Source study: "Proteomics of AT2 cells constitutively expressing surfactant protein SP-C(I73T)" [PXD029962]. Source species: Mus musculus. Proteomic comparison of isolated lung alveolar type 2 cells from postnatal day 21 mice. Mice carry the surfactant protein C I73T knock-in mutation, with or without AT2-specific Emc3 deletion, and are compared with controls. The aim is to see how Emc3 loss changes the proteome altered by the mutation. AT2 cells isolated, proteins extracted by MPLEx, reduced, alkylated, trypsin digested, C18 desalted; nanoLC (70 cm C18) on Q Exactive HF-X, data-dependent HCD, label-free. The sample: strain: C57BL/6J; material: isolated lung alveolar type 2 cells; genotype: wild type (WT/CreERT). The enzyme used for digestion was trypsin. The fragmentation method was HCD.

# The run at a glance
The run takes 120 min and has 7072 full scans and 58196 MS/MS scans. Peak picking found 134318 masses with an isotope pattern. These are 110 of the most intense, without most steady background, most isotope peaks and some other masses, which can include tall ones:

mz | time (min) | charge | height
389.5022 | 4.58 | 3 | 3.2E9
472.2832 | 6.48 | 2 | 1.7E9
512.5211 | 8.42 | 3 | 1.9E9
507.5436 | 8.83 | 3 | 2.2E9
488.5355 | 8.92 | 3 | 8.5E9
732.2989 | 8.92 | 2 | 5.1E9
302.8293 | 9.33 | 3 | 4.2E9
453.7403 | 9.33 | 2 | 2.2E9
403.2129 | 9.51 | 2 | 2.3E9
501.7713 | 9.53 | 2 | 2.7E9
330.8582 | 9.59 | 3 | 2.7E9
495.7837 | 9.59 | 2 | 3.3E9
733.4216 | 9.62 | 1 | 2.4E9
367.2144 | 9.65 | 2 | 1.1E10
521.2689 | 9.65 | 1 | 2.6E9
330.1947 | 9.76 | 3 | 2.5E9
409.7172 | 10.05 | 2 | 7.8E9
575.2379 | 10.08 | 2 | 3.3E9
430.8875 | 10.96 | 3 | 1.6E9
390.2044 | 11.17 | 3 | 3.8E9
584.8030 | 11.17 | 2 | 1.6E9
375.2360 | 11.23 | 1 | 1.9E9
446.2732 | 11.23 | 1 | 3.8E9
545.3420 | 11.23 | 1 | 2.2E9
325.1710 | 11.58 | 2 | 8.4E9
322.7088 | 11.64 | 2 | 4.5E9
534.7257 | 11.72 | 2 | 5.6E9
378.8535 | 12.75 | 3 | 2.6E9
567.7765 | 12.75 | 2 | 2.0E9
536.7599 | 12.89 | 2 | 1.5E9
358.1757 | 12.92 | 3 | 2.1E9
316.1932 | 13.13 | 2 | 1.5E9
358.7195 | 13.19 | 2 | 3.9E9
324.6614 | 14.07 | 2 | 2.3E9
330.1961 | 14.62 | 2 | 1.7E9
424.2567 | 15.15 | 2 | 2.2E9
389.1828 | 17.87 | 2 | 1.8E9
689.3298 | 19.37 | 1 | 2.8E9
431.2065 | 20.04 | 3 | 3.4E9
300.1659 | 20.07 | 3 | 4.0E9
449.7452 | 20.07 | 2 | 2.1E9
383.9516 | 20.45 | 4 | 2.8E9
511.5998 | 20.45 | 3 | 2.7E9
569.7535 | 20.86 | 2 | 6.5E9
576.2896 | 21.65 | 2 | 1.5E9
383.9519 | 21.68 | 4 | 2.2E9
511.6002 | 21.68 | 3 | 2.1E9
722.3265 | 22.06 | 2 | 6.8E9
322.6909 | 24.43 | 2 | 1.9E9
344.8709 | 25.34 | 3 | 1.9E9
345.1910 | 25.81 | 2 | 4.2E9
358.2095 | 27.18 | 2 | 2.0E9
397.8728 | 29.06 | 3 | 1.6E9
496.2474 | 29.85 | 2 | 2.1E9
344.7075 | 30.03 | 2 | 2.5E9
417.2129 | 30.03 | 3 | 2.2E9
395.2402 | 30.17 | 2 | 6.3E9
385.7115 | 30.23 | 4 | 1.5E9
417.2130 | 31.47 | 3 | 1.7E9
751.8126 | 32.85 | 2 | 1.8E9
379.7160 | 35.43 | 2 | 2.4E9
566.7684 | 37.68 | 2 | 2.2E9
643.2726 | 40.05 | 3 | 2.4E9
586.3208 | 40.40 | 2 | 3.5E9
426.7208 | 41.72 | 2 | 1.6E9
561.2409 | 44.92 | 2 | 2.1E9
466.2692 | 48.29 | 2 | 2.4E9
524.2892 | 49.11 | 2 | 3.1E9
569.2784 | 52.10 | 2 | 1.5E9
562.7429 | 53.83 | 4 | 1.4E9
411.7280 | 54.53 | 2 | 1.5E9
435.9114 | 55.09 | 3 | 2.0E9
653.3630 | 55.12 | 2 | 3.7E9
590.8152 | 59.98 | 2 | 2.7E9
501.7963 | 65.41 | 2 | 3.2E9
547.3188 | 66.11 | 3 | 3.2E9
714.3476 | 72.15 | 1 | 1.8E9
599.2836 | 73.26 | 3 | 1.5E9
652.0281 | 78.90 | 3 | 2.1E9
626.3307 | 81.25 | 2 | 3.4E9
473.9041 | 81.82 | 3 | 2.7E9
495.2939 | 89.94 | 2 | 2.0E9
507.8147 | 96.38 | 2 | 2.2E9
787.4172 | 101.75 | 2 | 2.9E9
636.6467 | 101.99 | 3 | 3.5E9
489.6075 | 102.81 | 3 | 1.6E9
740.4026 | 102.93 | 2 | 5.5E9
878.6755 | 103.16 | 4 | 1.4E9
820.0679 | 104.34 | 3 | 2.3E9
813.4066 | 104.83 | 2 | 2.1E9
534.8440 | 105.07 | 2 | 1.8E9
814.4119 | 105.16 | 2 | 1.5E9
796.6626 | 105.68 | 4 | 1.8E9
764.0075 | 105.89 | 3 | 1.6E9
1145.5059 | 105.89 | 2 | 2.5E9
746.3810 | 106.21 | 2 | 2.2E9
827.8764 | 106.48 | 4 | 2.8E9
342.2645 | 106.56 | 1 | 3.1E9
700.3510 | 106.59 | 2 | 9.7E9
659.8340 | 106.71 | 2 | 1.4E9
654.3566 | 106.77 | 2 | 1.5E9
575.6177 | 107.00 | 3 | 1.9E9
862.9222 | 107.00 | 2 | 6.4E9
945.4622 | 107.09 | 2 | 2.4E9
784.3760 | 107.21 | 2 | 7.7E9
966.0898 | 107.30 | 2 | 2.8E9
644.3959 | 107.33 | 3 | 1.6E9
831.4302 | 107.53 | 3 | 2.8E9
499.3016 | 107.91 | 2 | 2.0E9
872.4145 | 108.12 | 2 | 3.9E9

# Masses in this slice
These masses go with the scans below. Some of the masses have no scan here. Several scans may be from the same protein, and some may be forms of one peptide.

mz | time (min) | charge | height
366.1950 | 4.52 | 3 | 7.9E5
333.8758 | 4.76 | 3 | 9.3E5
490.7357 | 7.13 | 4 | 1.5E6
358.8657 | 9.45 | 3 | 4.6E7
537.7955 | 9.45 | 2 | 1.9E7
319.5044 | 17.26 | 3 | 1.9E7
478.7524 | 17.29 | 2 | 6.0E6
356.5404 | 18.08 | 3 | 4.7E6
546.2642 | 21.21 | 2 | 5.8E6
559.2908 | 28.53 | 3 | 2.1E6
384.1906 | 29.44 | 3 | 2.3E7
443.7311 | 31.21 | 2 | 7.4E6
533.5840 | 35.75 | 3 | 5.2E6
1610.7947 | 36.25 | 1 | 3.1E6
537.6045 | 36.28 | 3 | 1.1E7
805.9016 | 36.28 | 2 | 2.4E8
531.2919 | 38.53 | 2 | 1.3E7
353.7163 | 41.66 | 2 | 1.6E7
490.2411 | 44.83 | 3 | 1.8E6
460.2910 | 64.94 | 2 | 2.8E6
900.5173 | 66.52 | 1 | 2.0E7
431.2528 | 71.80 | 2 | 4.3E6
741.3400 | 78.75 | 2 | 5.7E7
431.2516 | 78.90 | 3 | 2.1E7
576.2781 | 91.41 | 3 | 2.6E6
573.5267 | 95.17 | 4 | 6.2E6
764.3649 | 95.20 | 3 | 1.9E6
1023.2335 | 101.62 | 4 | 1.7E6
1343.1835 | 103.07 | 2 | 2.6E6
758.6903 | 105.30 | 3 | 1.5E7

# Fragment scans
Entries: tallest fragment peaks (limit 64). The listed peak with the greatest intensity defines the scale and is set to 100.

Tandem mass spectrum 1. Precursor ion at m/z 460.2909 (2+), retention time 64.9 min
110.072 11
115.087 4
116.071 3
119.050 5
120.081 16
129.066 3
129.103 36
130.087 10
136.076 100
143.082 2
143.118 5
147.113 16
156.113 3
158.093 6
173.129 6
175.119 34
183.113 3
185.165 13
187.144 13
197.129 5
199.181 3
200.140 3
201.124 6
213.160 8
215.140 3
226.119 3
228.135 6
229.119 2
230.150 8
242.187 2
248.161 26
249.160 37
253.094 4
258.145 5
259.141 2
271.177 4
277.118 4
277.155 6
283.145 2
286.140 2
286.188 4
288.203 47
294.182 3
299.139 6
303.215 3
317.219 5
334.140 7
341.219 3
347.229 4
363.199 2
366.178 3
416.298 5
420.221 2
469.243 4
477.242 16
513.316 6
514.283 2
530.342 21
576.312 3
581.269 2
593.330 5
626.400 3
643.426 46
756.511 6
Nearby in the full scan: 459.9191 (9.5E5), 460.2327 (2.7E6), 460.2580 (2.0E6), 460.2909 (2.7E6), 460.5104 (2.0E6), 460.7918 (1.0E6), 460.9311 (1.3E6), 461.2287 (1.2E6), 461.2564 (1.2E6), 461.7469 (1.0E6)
Peptide candidates:
1. YIINLKR 98%
Protein: Small ribosomal subunit protein uS2 (Rpsa, P14206) (or a close relative)
Ions assigned:
| m/z | ion |
|---|---|
| 136.076 | Y immonium |
| 158.093 | y1-NH3 |
| 175.119 | y1 |
| 200.140 | internal-IN-CO |
| 228.135 | internal-IN |
| 242.187 | internal-LK |
| 249.160 | a2 |
| 277.155 | b2 |
| 286.188 | y2-NH3 |
| 303.215 | y2 |
| 341.219 | internal-IIN |
| 416.298 | y3 |
| 513.316 | y4-NH3 |
| 530.342 | y4 |
| 626.400 | y5-NH3 |
| 643.426 | y5 |
| 756.511 | y6 |

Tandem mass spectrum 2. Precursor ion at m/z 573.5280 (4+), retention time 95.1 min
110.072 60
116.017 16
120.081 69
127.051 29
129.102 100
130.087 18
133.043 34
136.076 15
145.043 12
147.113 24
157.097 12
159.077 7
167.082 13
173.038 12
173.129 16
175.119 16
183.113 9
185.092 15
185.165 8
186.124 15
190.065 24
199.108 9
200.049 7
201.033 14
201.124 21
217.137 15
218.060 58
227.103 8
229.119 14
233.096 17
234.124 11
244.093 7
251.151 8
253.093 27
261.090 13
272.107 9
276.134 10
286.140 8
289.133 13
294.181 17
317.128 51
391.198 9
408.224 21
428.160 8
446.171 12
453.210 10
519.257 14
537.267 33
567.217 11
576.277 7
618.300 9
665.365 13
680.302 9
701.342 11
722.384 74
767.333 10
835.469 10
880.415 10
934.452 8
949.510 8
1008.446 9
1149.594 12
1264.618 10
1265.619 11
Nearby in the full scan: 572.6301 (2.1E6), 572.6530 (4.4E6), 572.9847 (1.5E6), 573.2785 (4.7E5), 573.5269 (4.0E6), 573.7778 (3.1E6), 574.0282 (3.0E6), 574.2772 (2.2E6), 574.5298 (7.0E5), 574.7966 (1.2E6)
Peptide candidates:
1. C(cam)GVEMLSLHDAENIGKENFK 99%
Protein: Long-chain-fatty-acid--CoA ligase 5 (Acsl5, Q8JZR0)
Ions assigned:
| m/z | ion |
|---|---|
| 110.072 | H immonium |
| 120.081 | F immonium |
| 129.102 | y1-H2O |
| 130.087 | y1-NH3 |
| 133.043 | a1 |
| 147.113 | y1 |
| 157.097 | internal-GV |
| 173.129 | internal-LS-CO |
| 183.113 | internal-LS-H2O |
| 186.124 | internal-GK |
| 190.065 | a2 |
| 200.049 | b2-H2O |
| 201.124 | internal-LS |
| 218.060 | b2 |
| 229.119 | internal-VE |
| 233.096 | internal-EM-CO |
| 244.093 | internal-EN |
| 251.151 | internal-LH |
| 253.093 | internal-HD |
| 261.090 | internal-EM |
| 286.140 | internal-GVE |
| 289.133 | a3 |
| 294.181 | y2 |
| 317.128 | b3 |
| 391.198 | y3-NH3 |
| 408.224 | y3 |
| 428.160 | b4-H2O |
| 446.171 | b4 |
| 453.210 | internal-SLHD |
| 519.257 | y4-H2O |
| 537.267 | y4 |
| 665.365 | y5 |
| 701.342 | y12++ |
| 722.384 | y6 |
| 835.469 | y7 |
| 949.510 | y8 |
| 1149.594 | y10 |
| 1264.618 | y11 |
| 1265.619 | y11 M+1 |

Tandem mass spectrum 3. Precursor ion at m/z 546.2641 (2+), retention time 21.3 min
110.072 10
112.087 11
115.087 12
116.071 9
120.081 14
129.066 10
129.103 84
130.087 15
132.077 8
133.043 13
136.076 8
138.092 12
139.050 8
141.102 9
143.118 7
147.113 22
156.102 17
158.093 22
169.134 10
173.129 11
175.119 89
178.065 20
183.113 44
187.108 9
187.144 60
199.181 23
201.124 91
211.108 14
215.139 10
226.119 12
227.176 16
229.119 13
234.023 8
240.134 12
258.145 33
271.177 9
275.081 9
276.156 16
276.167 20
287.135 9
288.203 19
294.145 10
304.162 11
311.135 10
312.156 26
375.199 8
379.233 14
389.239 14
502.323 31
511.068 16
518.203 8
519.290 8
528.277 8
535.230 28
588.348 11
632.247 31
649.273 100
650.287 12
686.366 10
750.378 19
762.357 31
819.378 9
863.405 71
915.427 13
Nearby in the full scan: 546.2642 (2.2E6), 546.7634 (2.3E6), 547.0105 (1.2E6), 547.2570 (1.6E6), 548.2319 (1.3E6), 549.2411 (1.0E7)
Peptide candidates:
1. EVTINC(cam)AER 99%
Protein: Axonemal dynein light intermediate polypeptide 1 (Dnali1, Q8BVN8)
Ions assigned:
| m/z | ion |
|---|---|
| 112.087 | R-NH3 immonium |
| 133.043 | C(cam) immonium |
| 158.093 | y1-NH3 |
| 175.119 | y1 |
| 187.144 | internal-TI-CO |
| 201.124 | a2 |
| 211.108 | b2-H2O |
| 215.139 | internal-TI |
| 229.119 | b2 |
| 275.081 | internal-NC(cam) |
| 287.135 | y2-NH3 |
| 304.162 | y2 |
| 312.156 | b3-H2O |
| 375.199 | y3 |
| 518.203 | y4-NH3 |
| 535.230 | y4 |
| 632.247 | y5-NH3 |
| 649.273 | y5 |
| 762.357 | y6 |
| 863.405 | y7 |

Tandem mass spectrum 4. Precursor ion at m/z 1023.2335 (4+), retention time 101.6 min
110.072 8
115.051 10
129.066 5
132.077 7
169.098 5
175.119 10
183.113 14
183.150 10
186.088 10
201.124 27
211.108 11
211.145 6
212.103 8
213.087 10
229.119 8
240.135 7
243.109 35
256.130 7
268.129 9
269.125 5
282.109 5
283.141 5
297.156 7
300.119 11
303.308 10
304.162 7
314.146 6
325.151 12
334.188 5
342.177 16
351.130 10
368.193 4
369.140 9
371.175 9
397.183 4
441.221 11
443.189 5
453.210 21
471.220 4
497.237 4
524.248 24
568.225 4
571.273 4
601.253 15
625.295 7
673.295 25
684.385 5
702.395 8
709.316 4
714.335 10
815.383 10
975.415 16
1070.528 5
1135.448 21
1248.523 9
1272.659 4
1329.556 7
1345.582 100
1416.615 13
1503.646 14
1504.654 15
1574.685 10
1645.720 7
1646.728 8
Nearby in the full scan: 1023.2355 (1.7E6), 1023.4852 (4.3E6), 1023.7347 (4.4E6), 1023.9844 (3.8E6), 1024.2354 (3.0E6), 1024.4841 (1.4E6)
Peptide candidates:
1. EVGGQATGSTGGLEPVHPASLPDSSLAASAPLC(cam)C(cam)TLC(cam)HER 90%
Protein: Interferon regulatory factor 2-binding protein 2 (Irf2bp2, E9Q1P8)
Ions assigned:
| m/z | ion |
|---|---|
| 110.072 | H immonium |
| 115.051 | internal-GG |
| 169.098 | internal-PA |
| 175.119 | y1 |
| 183.150 | internal-LP-CO |
| 186.088 | internal-GQ |
| 201.124 | a2 |
| 211.108 | b2-H2O |
| 211.145 | internal-LP |
| 213.087 | internal-PD |
| 229.119 | b2 |
| 243.109 | internal-GGQ |
| 256.130 | internal-PAS |
| 268.129 | b3-H2O |
| 282.109 | internal-PDS-H2O |
| 300.119 | internal-PDS |
| 304.162 | y2 |
| 314.146 | internal-GGQA |
| 325.151 | b4-H2O |
| 334.188 | internal-PVH |
| 342.177 | internal-VGGQ |
| 371.175 | internal-PLC(cam) |
| 441.221 | y3 |
| 453.210 | b5-H2O |
| 471.220 | b5 |
| 524.248 | b6-H2O |
| 568.225 | y8++ |
| 571.273 | internal-PDSSLA |
| 601.253 | y4 |
| 625.295 | b7-H2O |
| 673.295 | y10++ |
| 714.335 | y5 |
| 815.383 | y6 |
| 975.415 | y7 |
| 1070.528 | b23-H2O++ |
| 1135.448 | y8 |
| 1248.523 | y9 |
| 1345.582 | y10 |
| 1416.615 | y11 |
| 1503.646 | y12 |
| 1504.654 | y12 M+1 |
| 1574.685 | y13 |
| 1645.720 | y14 |
| 1646.728 | y14 M+1 |

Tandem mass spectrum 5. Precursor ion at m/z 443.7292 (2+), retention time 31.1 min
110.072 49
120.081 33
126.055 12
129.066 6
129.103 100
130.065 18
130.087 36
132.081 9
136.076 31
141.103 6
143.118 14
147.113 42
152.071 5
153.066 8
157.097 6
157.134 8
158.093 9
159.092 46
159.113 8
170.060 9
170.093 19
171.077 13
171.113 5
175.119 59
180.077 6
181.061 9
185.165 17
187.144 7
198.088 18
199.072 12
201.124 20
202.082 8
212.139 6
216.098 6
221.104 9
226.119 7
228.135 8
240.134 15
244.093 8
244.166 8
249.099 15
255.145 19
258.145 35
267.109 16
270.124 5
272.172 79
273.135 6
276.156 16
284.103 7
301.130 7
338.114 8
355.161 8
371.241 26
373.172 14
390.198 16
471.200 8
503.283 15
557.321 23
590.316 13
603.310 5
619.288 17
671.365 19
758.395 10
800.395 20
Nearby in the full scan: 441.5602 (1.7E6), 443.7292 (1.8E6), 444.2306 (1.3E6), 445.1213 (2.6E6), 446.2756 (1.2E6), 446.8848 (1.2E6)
Peptide candidates:
1. QSNWVPR 90%
Protein: Eukaryotic translation initiation factor 4 gamma 1 (Eif4g1, Q6NZJ6)
Ions assigned:
| m/z | ion |
|---|---|
| 158.093 | y1-NH3 |
| 159.092 | W immonium |
| 175.119 | y1 |
| 198.088 | b2-H2O |
| 199.072 | b2-NH3 |
| 216.098 | b2 |
| 255.145 | y2-NH3 |
| 272.172 | y2 |
| 371.241 | y3 |
| 557.321 | y4 |
| 671.365 | y5 |
| 758.395 | y6 |

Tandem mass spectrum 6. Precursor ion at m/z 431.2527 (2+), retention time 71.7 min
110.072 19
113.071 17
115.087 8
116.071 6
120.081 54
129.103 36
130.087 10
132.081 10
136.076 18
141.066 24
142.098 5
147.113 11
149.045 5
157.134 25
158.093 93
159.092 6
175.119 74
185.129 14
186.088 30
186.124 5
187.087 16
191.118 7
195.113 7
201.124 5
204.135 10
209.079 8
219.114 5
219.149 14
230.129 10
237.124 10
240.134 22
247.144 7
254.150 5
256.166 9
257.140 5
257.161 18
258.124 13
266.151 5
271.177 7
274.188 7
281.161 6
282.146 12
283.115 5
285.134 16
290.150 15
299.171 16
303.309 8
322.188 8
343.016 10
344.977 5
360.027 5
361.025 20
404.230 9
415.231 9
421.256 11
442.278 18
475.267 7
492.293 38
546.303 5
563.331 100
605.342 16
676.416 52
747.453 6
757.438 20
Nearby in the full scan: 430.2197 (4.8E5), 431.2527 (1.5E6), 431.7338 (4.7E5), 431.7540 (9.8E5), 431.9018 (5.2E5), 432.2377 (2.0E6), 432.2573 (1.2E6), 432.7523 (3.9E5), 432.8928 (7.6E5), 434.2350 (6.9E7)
Peptide candidates:
1. NALAAFVR 99%
Protein: Dihydroxyacetone phosphate acyltransferase (Gnpat, P98192)
Ions assigned:
| m/z | ion |
|---|---|
| 120.081 | F immonium |
| 157.134 | internal-AL-CO |
| 158.093 | a2 |
| 175.119 | y1 |
| 185.129 | internal-AL |
| 186.088 | b2 |
| 191.118 | internal-AF-CO |
| 219.114 | internal-AF |
| 219.149 | internal-FV-CO |
| 247.144 | internal-FV |
| 256.166 | internal-ALA |
| 257.161 | y2-NH3 |
| 271.177 | a3 |
| 274.188 | y2 |
| 281.161 | b3-H2O |
| 282.146 | b3-NH3 |
| 290.150 | internal-AAF |
| 299.171 | b3 |
| 404.230 | y3-NH3 |
| 421.256 | y3 |
| 475.267 | y4-NH3 |
| 492.293 | y4 |
| 546.303 | y5-NH3 |
| 563.331 | y5 |
| 676.416 | y6 |
| 747.453 | y7 |

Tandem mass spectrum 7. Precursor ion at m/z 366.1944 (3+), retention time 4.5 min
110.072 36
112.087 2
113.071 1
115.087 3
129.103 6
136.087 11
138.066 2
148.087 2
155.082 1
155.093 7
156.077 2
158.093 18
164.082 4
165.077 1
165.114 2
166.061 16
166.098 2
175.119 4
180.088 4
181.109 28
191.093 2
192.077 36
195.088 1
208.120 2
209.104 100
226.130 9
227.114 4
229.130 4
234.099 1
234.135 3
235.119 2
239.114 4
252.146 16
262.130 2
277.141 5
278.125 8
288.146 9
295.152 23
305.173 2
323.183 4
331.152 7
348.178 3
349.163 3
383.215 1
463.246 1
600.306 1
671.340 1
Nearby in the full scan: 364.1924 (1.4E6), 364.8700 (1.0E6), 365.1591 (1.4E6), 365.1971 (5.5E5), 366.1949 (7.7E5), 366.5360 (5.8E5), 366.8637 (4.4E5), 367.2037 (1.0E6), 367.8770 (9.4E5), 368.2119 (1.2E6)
Peptide candidates:
1. KHLEHNYR 85%
Protein: Acyl-CoA:lysophosphatidylglycerol acyltransferase 1 (Lpgat1, Q91YX5)
Ions assigned:
| m/z | ion |
|---|---|
| 110.072 | H immonium |
| 112.087 | R-NH3 immonium |
| 158.093 | y1-NH3 |
| 175.119 | y1 |
| 295.152 | y4++ |
| 323.183 | b5++ |

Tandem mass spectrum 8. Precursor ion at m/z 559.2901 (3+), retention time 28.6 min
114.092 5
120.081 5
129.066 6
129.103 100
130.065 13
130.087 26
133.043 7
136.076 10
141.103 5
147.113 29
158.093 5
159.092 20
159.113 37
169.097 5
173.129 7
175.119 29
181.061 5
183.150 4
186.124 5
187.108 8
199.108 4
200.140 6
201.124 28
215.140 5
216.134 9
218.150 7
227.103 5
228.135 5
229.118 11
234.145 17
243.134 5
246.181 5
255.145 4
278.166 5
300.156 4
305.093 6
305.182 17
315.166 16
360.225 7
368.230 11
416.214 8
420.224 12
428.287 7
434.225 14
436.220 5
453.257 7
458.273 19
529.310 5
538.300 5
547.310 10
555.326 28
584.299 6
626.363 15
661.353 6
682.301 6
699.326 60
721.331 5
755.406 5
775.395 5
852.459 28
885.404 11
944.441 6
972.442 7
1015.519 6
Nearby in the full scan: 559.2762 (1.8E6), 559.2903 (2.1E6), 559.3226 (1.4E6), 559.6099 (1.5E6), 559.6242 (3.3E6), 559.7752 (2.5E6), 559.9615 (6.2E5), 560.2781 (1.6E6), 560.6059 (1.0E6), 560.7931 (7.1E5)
Peptide candidates:
1. SVKIETNENNLESAK 99%
Protein: Cytoskeleton-associated protein 4 (Ckap4, Q8BMK4)
Ions assigned:
| m/z | ion |
|---|---|
| 129.103 | y1-H2O |
| 130.087 | y1-NH3 |
| 147.113 | y1 |
| 159.113 | a2 |
| 169.097 | b2-H2O |
| 187.108 | b2 |
| 200.140 | y2-H2O |
| 201.124 | y2-NH3 |
| 218.150 | y2 |
| 305.182 | y3 |
| 416.214 | y4-H2O |
| 428.287 | b4 |
| 434.225 | y4 |
| 547.310 | y5 |
| 661.353 | y6 |
| 775.395 | y7 |

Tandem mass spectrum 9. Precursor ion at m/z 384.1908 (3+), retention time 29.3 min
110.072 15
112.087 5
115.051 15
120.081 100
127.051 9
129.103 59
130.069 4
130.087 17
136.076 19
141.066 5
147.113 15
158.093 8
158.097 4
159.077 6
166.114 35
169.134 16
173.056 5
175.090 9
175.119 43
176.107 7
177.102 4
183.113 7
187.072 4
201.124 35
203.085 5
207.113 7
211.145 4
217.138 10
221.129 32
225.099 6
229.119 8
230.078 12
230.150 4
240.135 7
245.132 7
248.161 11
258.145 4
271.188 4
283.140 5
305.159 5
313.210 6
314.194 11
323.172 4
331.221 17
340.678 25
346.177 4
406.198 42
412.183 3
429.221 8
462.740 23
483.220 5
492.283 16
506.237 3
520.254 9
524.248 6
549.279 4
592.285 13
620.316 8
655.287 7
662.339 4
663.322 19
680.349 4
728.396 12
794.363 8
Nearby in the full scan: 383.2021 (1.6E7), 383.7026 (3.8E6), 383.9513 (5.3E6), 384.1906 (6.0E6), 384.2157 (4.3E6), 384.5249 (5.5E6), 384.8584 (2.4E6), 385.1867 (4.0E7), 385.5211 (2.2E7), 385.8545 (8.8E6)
Peptide candidates:
1. NNKKC(cam)SM(ox)PR 35%
Protein: Beta-transducin repeat containing protein (Btrc, A0A286YE08), if the peptide is right
Ions assigned:
| m/z | ion |
|---|---|
| 112.087 | R-NH3 immonium |
| 158.093 | y1-NH3 |
| 175.119 | y1 |
| 506.237 | y4 |
| 794.363 | y6 |

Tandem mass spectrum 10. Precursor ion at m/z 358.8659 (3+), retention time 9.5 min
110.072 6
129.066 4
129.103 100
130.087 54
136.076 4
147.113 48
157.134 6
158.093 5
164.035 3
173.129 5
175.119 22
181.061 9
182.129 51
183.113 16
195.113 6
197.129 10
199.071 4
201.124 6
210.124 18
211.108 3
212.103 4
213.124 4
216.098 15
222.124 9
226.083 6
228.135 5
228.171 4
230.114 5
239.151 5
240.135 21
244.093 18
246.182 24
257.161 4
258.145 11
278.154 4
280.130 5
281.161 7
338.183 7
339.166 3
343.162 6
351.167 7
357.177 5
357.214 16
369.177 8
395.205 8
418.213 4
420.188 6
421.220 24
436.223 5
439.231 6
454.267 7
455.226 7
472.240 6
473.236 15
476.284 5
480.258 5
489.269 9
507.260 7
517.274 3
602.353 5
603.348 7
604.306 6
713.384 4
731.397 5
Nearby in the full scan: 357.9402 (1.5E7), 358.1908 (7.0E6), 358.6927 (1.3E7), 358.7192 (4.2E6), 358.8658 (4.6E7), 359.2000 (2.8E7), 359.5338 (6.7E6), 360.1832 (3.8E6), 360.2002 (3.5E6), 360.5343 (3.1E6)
Peptide candidates:
1. SQKEINEVK 99%
Protein: Cytoskeleton-associated protein 4 (Ckap4, Q8BMK4)
Ions assigned:
| m/z | ion |
|---|---|
| 129.103 | y1-H2O |
| 130.087 | y1-NH3 |
| 147.113 | y1 |
| 199.071 | b2-NH3 |
| 216.098 | b2 |
| 228.171 | y2-H2O |
| 246.182 | y2 |
| 339.166 | internal-EIN-H2O |
| 343.162 | internal-NEV |
| 357.177 | internal-EIN |
| 357.214 | y3-H2O |
| 455.226 | b4-H2O |
| 472.240 | y4-NH3 |
| 473.236 | b4 |
| 489.269 | y4 |
| 602.353 | y5 |
| 713.384 | y6-H2O |
| 731.397 | y6 |

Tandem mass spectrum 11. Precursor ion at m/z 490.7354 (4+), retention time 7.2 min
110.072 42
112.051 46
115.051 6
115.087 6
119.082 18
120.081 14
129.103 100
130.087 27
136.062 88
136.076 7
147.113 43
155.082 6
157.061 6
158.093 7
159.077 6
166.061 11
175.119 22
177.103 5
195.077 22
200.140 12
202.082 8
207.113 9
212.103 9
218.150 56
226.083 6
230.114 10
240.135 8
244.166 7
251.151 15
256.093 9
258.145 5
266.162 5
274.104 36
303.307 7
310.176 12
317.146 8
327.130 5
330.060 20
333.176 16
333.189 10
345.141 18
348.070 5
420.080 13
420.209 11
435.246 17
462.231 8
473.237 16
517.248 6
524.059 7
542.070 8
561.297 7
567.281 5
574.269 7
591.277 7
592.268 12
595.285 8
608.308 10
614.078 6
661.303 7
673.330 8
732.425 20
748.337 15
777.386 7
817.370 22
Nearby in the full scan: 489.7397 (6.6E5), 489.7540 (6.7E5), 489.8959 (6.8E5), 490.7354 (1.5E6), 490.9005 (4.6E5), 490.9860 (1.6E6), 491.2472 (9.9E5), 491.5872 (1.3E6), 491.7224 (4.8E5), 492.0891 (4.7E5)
Peptide candidates:
1. TQSNNAENKRPEEETGR 90%
Protein: Serine/threonine-protein kinase MARK2 (Mark2, Q05512)
Ions assigned:
| m/z | ion |
|---|---|
| 158.093 | y1-NH3 |
| 175.119 | y1 |
| 212.103 | b2-H2O |
| 230.114 | b2 |
| 317.146 | b3 |
| 333.189 | y3 |
| 462.231 | y4 |
| 591.277 | y5 |
| 608.308 | y10++ |
| 817.370 | y7 |
Apparently also in the isolation window: FSSSGGGGGGGR (2+), giving y7 517.248, y8 574.269, y9 661.303, y10 748.337

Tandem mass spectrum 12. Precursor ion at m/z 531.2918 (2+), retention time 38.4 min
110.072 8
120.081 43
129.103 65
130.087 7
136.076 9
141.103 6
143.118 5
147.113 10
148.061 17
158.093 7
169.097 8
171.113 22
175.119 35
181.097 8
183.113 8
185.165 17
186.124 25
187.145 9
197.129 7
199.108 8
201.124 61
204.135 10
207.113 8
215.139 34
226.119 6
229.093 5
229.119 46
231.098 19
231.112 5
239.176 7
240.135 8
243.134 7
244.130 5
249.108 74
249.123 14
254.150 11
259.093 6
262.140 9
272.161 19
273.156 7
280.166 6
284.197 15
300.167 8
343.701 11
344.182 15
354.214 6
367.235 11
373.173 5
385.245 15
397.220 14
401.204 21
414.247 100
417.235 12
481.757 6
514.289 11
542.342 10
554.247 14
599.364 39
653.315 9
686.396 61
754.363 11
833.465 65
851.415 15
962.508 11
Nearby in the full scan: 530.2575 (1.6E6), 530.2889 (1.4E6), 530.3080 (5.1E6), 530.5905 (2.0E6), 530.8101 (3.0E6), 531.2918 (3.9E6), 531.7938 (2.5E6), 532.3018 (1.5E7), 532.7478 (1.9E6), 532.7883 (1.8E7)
Peptide candidates:
1. VEFSGKPAAR 99%
Protein: Non-POU domain-containing octamer-binding protein (Nono, Q99K48)
Ions assigned:
| m/z | ion |
|---|---|
| 120.081 | F immonium |
| 141.103 | internal-PA-CO |
| 158.093 | y1-NH3 |
| 169.097 | internal-PA |
| 175.119 | y1 |
| 186.124 | internal-GK |
| 201.124 | a2 |
| 229.119 | b2 |
| 240.135 | internal-PAA |
| 273.156 | internal-SGK |
| 300.167 | y3-NH3 |
| 343.701 | y7++ |
| 354.214 | internal-GKPA |
| 397.220 | y4-NH3 |
| 414.247 | y4 |
| 417.235 | y8++ |
| 481.757 | y9++ |
| 542.342 | y5 |
| 599.364 | y6 |
| 686.396 | y7 |
| 833.465 | y8 |
| 962.508 | y9 |

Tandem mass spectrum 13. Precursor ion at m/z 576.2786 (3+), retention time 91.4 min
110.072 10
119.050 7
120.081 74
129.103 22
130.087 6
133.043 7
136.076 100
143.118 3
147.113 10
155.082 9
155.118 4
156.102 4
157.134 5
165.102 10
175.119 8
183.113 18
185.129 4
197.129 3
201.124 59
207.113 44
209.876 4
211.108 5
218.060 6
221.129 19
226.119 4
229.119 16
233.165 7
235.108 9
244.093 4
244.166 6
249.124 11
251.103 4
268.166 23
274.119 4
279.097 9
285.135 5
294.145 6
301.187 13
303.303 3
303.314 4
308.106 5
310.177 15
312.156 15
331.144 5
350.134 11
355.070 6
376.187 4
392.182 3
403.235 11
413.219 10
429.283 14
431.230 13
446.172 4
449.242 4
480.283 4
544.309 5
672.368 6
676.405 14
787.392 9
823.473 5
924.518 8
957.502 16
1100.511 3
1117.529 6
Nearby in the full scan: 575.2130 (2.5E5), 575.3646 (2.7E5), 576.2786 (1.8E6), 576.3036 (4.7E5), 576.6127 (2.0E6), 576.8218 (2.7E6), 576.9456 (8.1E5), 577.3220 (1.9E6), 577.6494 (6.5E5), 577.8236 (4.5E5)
Peptide candidates:
1. AYDLFC(cam)GLDQDKGPK 99%
Protein: Sodium/glucose cotransporter 1 (Slc5a1, Q9QXI6)
Ions assigned:
| m/z | ion |
|---|---|
| 120.081 | F immonium |
| 129.103 | y1-H2O |
| 130.087 | y1-NH3 |
| 133.043 | C(cam) immonium |
| 136.076 | Y immonium |
| 147.113 | y1 |
| 155.082 | internal-GP |
| 207.113 | a2 |
| 218.060 | internal-C(cam)G |
| 235.108 | b2 |
| 244.093 | internal-DQ |
| 244.166 | y2 |
| 251.103 | internal-YD-CO |
| 279.097 | internal-YD |
| 301.187 | y3 |
| 308.106 | internal-FC(cam) |
| 331.144 | internal-C(cam)GL |
| 350.134 | b3 |
| 376.187 | internal-DLF |
| 392.182 | internal-YDL |
| 429.283 | y4 |
| 446.172 | internal-C(cam)GLD |
| 544.309 | y5 |
| 672.368 | y6 |
| 787.392 | y7 |
| 957.502 | y9 |
| 1100.511 | y10-NH3 |
| 1117.529 | y10 |
Apparently also in the isolation window: EVTFVPGLYK (2+), giving b2 229.119, y2 310.177, y4 480.283, y6 676.405, y7 823.473, y8 924.518

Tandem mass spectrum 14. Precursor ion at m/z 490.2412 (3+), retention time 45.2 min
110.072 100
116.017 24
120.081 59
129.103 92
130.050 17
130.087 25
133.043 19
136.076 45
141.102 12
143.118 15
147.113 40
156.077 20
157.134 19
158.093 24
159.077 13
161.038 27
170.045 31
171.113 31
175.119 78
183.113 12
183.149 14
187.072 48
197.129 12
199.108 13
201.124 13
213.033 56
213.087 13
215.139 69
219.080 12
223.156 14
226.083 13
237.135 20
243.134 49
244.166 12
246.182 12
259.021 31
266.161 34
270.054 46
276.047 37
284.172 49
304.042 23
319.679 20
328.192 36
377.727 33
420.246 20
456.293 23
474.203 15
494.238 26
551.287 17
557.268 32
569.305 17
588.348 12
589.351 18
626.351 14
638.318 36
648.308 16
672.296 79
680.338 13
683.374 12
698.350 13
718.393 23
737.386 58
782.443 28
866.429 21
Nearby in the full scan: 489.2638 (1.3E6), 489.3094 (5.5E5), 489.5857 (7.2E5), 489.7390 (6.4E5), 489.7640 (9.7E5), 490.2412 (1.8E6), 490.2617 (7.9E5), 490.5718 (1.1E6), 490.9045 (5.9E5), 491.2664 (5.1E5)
Peptide candidates:
1. DGLRDDVEDAVHK 99%
Protein: OTU domain-containing protein 3 (Otud3, B1AZ99)
Ions assigned:
| m/z | ion |
|---|---|
| 110.072 | H immonium |
| 129.103 | y1-H2O |
| 130.087 | y1-NH3 |
| 147.113 | y1 |
| 266.161 | y2-H2O |
| 284.172 | y2 |
| 557.268 | b5 |
| 569.305 | y5 |
| 672.296 | b6 |
| 680.338 | y6-H2O |
| 698.350 | y6 |

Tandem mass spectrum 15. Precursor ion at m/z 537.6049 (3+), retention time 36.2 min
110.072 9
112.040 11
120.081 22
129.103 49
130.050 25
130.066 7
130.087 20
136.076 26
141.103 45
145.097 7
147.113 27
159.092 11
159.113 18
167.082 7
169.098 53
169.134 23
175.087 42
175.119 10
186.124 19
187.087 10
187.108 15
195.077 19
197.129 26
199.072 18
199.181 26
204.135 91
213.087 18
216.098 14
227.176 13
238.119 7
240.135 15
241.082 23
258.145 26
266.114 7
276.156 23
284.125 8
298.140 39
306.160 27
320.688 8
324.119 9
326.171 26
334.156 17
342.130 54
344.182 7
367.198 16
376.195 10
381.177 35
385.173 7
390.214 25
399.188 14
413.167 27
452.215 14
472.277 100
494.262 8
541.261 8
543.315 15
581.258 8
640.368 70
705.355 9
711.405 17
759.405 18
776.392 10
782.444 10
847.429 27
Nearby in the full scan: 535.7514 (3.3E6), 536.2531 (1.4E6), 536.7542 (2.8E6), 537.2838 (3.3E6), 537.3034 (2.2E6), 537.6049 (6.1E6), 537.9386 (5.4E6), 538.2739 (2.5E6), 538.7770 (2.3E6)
Peptide candidates:
1. (ac)-SETAPAETAAPAPVEK 99%
Protein: Histone H1.5 (H1-5, P43276)
Ions assigned:
| m/z | ion |
|---|---|
| 129.103 | y1-H2O |
| 130.050 | b1 |
| 130.087 | y1-NH3 |
| 147.113 | y1 |
| 240.135 | internal-APA |
| 241.082 | b2-H2O |
| 258.145 | y2-H2O |
| 276.156 | y2 |
| 298.140 | internal-PAE |
| 320.688 | y6++ |
| 326.171 | internal-PVE |
| 342.130 | b3-H2O |
| 399.188 | internal-ETAP |
| 413.167 | b4-H2O |
| 472.277 | y4 |
| 494.262 | internal-PAPVE |
| 541.261 | internal-PAETAA |
| 543.315 | y5 |
| 581.258 | b6-H2O |
| 640.368 | y6 |
| 711.405 | y7 |
| 782.444 | y8 |
Apparently also in the isolation window: ILAATIDNSR (2+), giving y1 175.119, b2 227.176, y3 376.195, y6 705.355, y7 776.392, y8 847.429

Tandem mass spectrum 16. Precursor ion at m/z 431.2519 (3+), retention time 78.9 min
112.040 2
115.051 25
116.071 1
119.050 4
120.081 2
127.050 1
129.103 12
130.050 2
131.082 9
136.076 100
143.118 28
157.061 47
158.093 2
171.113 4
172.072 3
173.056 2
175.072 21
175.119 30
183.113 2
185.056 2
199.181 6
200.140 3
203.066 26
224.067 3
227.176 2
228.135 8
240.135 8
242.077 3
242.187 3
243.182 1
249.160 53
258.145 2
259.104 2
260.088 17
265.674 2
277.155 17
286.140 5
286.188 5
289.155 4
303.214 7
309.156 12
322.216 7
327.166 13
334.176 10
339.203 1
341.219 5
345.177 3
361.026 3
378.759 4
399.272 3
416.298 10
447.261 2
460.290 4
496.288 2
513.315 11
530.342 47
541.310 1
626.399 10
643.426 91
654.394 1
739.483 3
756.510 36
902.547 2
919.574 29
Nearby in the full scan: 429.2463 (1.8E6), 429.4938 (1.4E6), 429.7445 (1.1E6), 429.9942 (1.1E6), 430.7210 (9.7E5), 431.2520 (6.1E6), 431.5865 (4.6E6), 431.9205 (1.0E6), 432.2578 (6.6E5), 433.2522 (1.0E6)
Compared with scan 1, this peptide measures about 372.17 Da heavier. Recurring here: scan 1's y1, y2, y3, y4, y5 and y6.
Peptide candidates:
1. SDGIYIINLKR 99%
Protein: Small ribosomal subunit protein uS2 (Rpsa, P14206)
Ions assigned:
| m/z | ion |
|---|---|
| 136.076 | Y immonium |
| 143.118 | internal-GI-CO |
| 158.093 | y1-NH3 |
| 171.113 | internal-GI |
| 173.056 | internal-DG |
| 175.072 | a2 |
| 175.119 | y1 |
| 185.056 | b2-H2O |
| 199.181 | internal-II-CO |
| 200.140 | y3-NH3++ |
| 203.066 | b2 |
| 227.176 | internal-II |
| 228.135 | internal-IN |
| 242.077 | b3-H2O |
| 242.187 | internal-LK |
| 249.160 | internal-IY-CO |
| 260.088 | b3 |
| 265.674 | y4++ |
| 277.155 | internal-IY |
| 286.140 | internal-DGI |
| 286.188 | y2-NH3 |
| 303.214 | y2 |
| 322.216 | y5++ |
| 334.176 | internal-GIY |
| 341.219 | internal-IIN |
| 378.759 | y6++ |
| 399.272 | y3-NH3 |
| 416.298 | y3 |
| 447.261 | internal-GIYI |
| 460.290 | y7++ |
| 513.315 | y4-NH3 |
| 530.342 | y4 |
| 626.399 | y5-NH3 |
| 643.426 | y5 |
| 739.483 | y6-NH3 |
| 756.510 | y6 |
| 902.547 | y7-NH3 |
| 919.574 | y7 |

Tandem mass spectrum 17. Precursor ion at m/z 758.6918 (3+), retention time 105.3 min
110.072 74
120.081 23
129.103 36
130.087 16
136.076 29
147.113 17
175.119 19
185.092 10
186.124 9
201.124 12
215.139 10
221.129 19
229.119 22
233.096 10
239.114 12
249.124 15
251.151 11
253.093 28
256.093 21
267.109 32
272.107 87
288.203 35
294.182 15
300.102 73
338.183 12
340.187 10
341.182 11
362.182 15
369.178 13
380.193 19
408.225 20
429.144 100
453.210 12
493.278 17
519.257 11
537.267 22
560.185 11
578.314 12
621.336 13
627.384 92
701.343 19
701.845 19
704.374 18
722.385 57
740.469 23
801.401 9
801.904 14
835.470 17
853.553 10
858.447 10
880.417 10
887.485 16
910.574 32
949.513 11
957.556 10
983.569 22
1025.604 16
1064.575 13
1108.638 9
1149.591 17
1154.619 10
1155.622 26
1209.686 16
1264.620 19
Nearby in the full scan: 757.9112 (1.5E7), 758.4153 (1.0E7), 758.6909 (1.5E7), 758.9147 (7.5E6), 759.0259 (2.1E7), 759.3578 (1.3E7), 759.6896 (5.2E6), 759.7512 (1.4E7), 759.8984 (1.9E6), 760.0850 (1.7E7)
Relative to scan 2, this peptide measures about 17.03 Da lighter. The peaks in common include scan 2's y3, y4, y6, y7, y8, y10, y11 and y12++. Shifted by that mass: that scan's b3 to 300.102, b4 to 429.144.
Peptide candidates:
1. C(pyrocam)GVEMLSLHDAENIGKENFK 70%
Protein: Long-chain-fatty-acid--CoA ligase 5 (Acsl5, Q8JZR0), if the peptide is right
Ions assigned:
| m/z | ion |
|---|---|
| 110.072 | H immonium |
| 120.081 | F immonium |
| 129.103 | y1-H2O |
| 130.087 | y1-NH3 |
| 147.113 | y1 |
| 186.124 | internal-GK |
| 201.124 | internal-LS |
| 229.119 | internal-VE |
| 251.151 | internal-LH |
| 253.093 | internal-HD |
| 272.107 | a3 |
| 294.182 | y2 |
| 300.102 | b3 |
| 338.183 | internal-SLH |
| 408.225 | y3 |
| 429.144 | b4 |
| 453.210 | internal-SLHD |
| 519.257 | y4-H2O |
| 537.267 | y4 |
| 560.185 | b5 |
| 701.343 | y12++ |
| 701.845 | y12++ M+1 |
| 704.374 | y6-H2O |
| 722.385 | y6 |
| 801.401 | y14++ |
| 801.904 | y14++ M+1 |
| 835.470 | y7 |
| 949.513 | y8 |
| 1149.591 | y10 |
| 1264.620 | y11 |

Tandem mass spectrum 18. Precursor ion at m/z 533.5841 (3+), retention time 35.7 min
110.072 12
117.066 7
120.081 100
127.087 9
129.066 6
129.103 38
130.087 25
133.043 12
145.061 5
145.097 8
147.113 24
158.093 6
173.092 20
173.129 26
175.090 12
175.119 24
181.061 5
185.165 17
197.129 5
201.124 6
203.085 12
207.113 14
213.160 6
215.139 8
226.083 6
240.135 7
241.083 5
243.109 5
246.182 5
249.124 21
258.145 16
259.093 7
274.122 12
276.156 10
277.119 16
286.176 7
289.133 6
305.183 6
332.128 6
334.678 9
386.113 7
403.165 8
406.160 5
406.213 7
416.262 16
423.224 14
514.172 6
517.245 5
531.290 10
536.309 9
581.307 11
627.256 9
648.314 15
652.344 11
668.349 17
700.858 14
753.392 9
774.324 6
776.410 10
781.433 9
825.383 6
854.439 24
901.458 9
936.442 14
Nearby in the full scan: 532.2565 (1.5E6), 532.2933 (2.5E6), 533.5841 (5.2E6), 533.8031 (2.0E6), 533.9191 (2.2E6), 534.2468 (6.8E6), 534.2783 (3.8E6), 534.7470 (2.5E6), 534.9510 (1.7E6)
Peptide candidates:
1. GSFEELC(cam)KNQC(cam)VK 99%
Protein: Long-chain-fatty-acid--CoA ligase 5 (Acsl5, Q8JZR0)
Ions assigned:
| m/z | ion |
|---|---|
| 117.066 | a2 |
| 120.081 | F immonium |
| 129.103 | y1-H2O |
| 130.087 | y1-NH3 |
| 133.043 | C(cam) immonium |
| 145.061 | b2 |
| 147.113 | y1 |
| 246.182 | y2 |
| 274.122 | b3-H2O |
| 403.165 | b4-H2O |
| 406.160 | internal-FEE |
| 406.213 | y3 |
| 517.245 | y4-NH3 |
| 648.314 | y5 |
| 776.410 | y6 |
| 936.442 | y7 |

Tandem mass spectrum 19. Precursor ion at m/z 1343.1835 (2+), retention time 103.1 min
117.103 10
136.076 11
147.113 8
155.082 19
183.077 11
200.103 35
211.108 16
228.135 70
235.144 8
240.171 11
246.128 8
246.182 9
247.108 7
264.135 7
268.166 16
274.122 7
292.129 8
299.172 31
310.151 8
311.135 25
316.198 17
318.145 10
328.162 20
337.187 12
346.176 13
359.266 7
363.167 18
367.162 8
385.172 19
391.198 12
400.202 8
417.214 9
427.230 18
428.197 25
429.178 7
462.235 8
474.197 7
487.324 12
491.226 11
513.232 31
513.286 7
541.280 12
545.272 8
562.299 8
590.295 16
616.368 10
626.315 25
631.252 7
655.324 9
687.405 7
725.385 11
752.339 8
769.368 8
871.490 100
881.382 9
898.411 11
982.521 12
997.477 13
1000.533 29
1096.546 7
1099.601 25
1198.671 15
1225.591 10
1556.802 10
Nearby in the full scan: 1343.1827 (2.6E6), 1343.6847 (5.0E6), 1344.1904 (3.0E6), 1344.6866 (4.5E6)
Peptide candidates:
1. VQAQYPGIC(cam)INNEVVEPSAEQIVK 99%
Protein: Histamine N-methyltransferase (Hnmt, Q91VF2)
Ions assigned:
| m/z | ion |
|---|---|
| 136.076 | Y immonium |
| 147.113 | y1 |
| 155.082 | internal-PG |
| 200.103 | internal-QA |
| 211.108 | b2-NH3 |
| 228.135 | b2 |
| 246.128 | internal-IC(cam)-CO |
| 246.182 | y2 |
| 264.135 | internal-QY-CO |
| 268.166 | internal-PGI |
| 274.122 | internal-IC(cam) |
| 292.129 | internal-QY |
| 299.172 | b3 |
| 318.145 | internal-YPG |
| 328.162 | internal-QAQ |
| 359.266 | y3 |
| 363.167 | internal-AQY |
| 385.172 | internal-EPSA |
| 427.230 | b4 |
| 428.197 | internal-PGIC(cam) |
| 487.324 | y4 |
| 491.226 | internal-QAQY |
| 513.232 | internal-PSAEQ |
| 541.280 | internal-PGIC(cam)I |
| 562.299 | a5 |
| 590.295 | b5 |
| 616.368 | y5 |
| 626.315 | internal-PSAEQI |
| 655.324 | internal-PGIC(cam)IN |
| 687.405 | y6 |
| 871.490 | y8 |
| 982.521 | y9-H2O |
| 1000.533 | y9 |
| 1099.601 | y10 |
| 1198.671 | y11 |

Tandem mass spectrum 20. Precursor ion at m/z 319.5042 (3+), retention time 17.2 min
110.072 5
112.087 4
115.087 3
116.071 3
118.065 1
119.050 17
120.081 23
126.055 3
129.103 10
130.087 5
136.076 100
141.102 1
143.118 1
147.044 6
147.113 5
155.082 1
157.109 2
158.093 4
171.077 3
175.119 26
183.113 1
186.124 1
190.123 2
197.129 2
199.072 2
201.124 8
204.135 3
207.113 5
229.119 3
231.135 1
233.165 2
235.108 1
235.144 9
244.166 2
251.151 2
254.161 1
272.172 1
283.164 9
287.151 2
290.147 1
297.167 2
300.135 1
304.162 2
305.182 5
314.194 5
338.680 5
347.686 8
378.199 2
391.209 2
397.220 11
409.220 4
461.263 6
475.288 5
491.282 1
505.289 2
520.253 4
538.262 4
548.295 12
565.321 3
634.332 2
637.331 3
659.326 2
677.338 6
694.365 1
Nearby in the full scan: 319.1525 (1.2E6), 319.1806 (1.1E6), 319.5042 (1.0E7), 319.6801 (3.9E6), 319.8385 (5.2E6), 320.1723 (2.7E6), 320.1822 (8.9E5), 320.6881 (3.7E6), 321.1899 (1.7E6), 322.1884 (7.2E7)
Peptide candidates:
1. YVESFRR 99%
Protein: Histamine N-methyltransferase (Hnmt, Q91VF2)
Ions assigned:
| m/z | ion |
|---|---|
| 112.087 | R-NH3 immonium |
| 120.081 | F immonium |
| 136.076 | Y immonium |
| 157.109 | y1-H2O |
| 158.093 | y1-NH3 |
| 175.119 | y1 |
| 201.124 | internal-VE-CO |
| 207.113 | internal-SF-CO |
| 229.119 | internal-VE |
| 231.135 | y3-NH3++ |
| 235.108 | internal-SF |
| 235.144 | a2 |
| 283.164 | y4++ |
| 314.194 | y2-NH3 |
| 338.680 | y5-H2O++ |
| 347.686 | y5++ |
| 391.209 | internal-SFR |
| 397.220 | y6++ |
| 461.263 | y3-NH3 |
| 520.253 | internal-ESFR |
| 548.295 | y4-NH3 |
| 565.321 | y4 |
| 677.338 | y5-NH3 |
| 694.365 | y5 |

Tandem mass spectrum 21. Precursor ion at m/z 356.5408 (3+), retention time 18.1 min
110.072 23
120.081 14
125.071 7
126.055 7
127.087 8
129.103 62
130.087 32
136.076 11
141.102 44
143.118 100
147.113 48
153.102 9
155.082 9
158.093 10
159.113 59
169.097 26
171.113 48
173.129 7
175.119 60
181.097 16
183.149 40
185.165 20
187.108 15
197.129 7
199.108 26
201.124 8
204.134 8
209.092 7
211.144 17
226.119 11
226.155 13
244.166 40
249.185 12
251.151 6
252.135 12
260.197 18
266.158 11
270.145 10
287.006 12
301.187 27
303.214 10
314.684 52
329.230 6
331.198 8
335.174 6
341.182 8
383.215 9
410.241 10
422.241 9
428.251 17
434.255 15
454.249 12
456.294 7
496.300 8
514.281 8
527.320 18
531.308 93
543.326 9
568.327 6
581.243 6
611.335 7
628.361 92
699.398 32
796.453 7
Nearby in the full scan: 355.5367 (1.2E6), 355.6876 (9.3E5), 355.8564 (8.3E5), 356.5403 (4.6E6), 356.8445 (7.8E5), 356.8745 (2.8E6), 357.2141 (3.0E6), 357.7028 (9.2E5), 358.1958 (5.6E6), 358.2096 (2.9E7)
Peptide candidates:
1. AVTPAPPMKR 99%
Protein: NADH dehydrogenase [ubiquinone] 1 alpha subcomplex subunit 7 (Ndufa7, Q9Z1P6)
Ions assigned:
| m/z | ion |
|---|---|
| 141.102 | internal-PA-CO |
| 143.118 | a2 |
| 153.102 | b2-H2O |
| 158.093 | y1-NH3 |
| 169.097 | internal-PA |
| 171.113 | b2 |
| 173.129 | internal-VT-CO |
| 175.119 | y1 |
| 181.097 | internal-TP-H2O |
| 199.108 | internal-TP |
| 201.124 | internal-VT |
| 244.166 | a3 |
| 252.135 | internal-TPA-H2O |
| 266.158 | y4++ |
| 270.145 | internal-TPA |
| 303.214 | y2 |
| 314.684 | y5++ |
| 422.241 | b5-H2O |
| 434.255 | y3 |
| 454.249 | internal-PPMK |
| 514.281 | y4-NH3 |
| 531.308 | y4 |
| 611.335 | y5-NH3 |
| 628.361 | y5 |
| 699.398 | y6 |
| 796.453 | y7 |

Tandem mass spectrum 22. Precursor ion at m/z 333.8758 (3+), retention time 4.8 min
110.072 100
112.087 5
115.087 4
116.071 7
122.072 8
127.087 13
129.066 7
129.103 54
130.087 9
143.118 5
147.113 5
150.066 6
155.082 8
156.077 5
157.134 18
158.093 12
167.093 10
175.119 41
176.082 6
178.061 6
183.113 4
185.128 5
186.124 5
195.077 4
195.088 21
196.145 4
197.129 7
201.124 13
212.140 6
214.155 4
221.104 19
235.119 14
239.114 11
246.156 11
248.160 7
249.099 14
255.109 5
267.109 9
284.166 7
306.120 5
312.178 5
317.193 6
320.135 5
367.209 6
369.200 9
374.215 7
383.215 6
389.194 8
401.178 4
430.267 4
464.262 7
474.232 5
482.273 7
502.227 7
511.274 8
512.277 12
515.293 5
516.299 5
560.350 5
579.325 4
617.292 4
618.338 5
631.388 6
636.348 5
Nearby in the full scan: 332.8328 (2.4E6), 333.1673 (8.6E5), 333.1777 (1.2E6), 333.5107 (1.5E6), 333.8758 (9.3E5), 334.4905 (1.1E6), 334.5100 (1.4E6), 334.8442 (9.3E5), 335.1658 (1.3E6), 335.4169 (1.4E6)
Peptide candidates: no reliable match

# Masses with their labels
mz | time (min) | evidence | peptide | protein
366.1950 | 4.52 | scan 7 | KHLEHNYR | Lpgat1
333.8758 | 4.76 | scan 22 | unknown | -
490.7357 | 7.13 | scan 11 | TQSNNAENKRPEEETGR | Mark2
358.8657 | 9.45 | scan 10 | SQKEINEVK | Ckap4
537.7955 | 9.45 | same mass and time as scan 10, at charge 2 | SQKEINEVK | Ckap4
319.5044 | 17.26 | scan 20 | YVESFRR | Hnmt
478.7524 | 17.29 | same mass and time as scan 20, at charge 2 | YVESFRR | Hnmt
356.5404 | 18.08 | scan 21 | AVTPAPPMKR | Ndufa7
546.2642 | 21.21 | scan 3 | EVTINC(cam)AER | Dnali1
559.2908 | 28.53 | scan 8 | SVKIETNENNLESAK | Ckap4
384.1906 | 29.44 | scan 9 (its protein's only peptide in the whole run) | NNKKC(cam)SM(ox)PR (only a guess) | Btrc, if the peptide is right (rests on one peptide)
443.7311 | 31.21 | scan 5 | QSNWVPR | Eif4g1
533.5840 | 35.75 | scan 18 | GSFEELC(cam)KNQC(cam)VK | Acsl5
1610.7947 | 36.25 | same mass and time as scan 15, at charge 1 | (ac)-SETAPAETAAPAPVEK | H1-5
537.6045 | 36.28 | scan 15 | (ac)-SETAPAETAAPAPVEK | H1-5
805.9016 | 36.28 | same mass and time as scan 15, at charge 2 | (ac)-SETAPAETAAPAPVEK | H1-5
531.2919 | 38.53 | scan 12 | VEFSGKPAAR | Nono
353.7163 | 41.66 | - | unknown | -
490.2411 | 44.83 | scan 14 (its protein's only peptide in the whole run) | DGLRDDVEDAVHK | Otud3 (rests on one peptide)
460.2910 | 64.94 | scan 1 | YIINLKR | Rpsa (or a close relative)
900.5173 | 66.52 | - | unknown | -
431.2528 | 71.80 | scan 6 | NALAAFVR | Gnpat
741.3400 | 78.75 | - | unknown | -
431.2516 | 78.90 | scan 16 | SDGIYIINLKR | Rpsa
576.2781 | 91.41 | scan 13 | AYDLFC(cam)GLDQDKGPK | Slc5a1
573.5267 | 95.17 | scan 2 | C(cam)GVEMLSLHDAENIGKENFK | Acsl5
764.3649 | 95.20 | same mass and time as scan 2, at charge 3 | C(cam)GVEMLSLHDAENIGKENFK | Acsl5
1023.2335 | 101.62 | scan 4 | EVGGQATGSTGGLEPVHPASLPDSSLAASAPLC(cam)C(cam)TLC(cam)HER | Irf2bp2
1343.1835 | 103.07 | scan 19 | VQAQYPGIC(cam)INNEVVEPSAEQIVK | Hnmt
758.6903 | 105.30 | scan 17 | C(pyrocam)GVEMLSLHDAENIGKENFK (uncertain) | Acsl5, if the peptide is right

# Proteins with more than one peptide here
- Scans 1 and 16: 2 peptides of Small ribosomal subunit protein uS2 (Rpsa, P14206). These scans cover residues 43-53 of its 295 residues. 1 of the peptides could also come from a close relative.
- Scans 2 and 18: 2 peptides of Long-chain-fatty-acid--CoA ligase 5 (Acsl5, Q8JZR0). These scans cover residues 226-245 and 604-616 of its 683 residues. Scan 17 may belong here too.
- Scans 8 and 10: 2 peptides of Cytoskeleton-associated protein 4 (Ckap4, Q8BMK4). These scans cover residues 241-249 and 537-551 of its 575 residues.
- Scans 19 and 20: 2 peptides of Histamine N-methyltransferase (Hnmt, Q91VF2). These scans cover residues 15-21 and 74-97 of its 295 residues.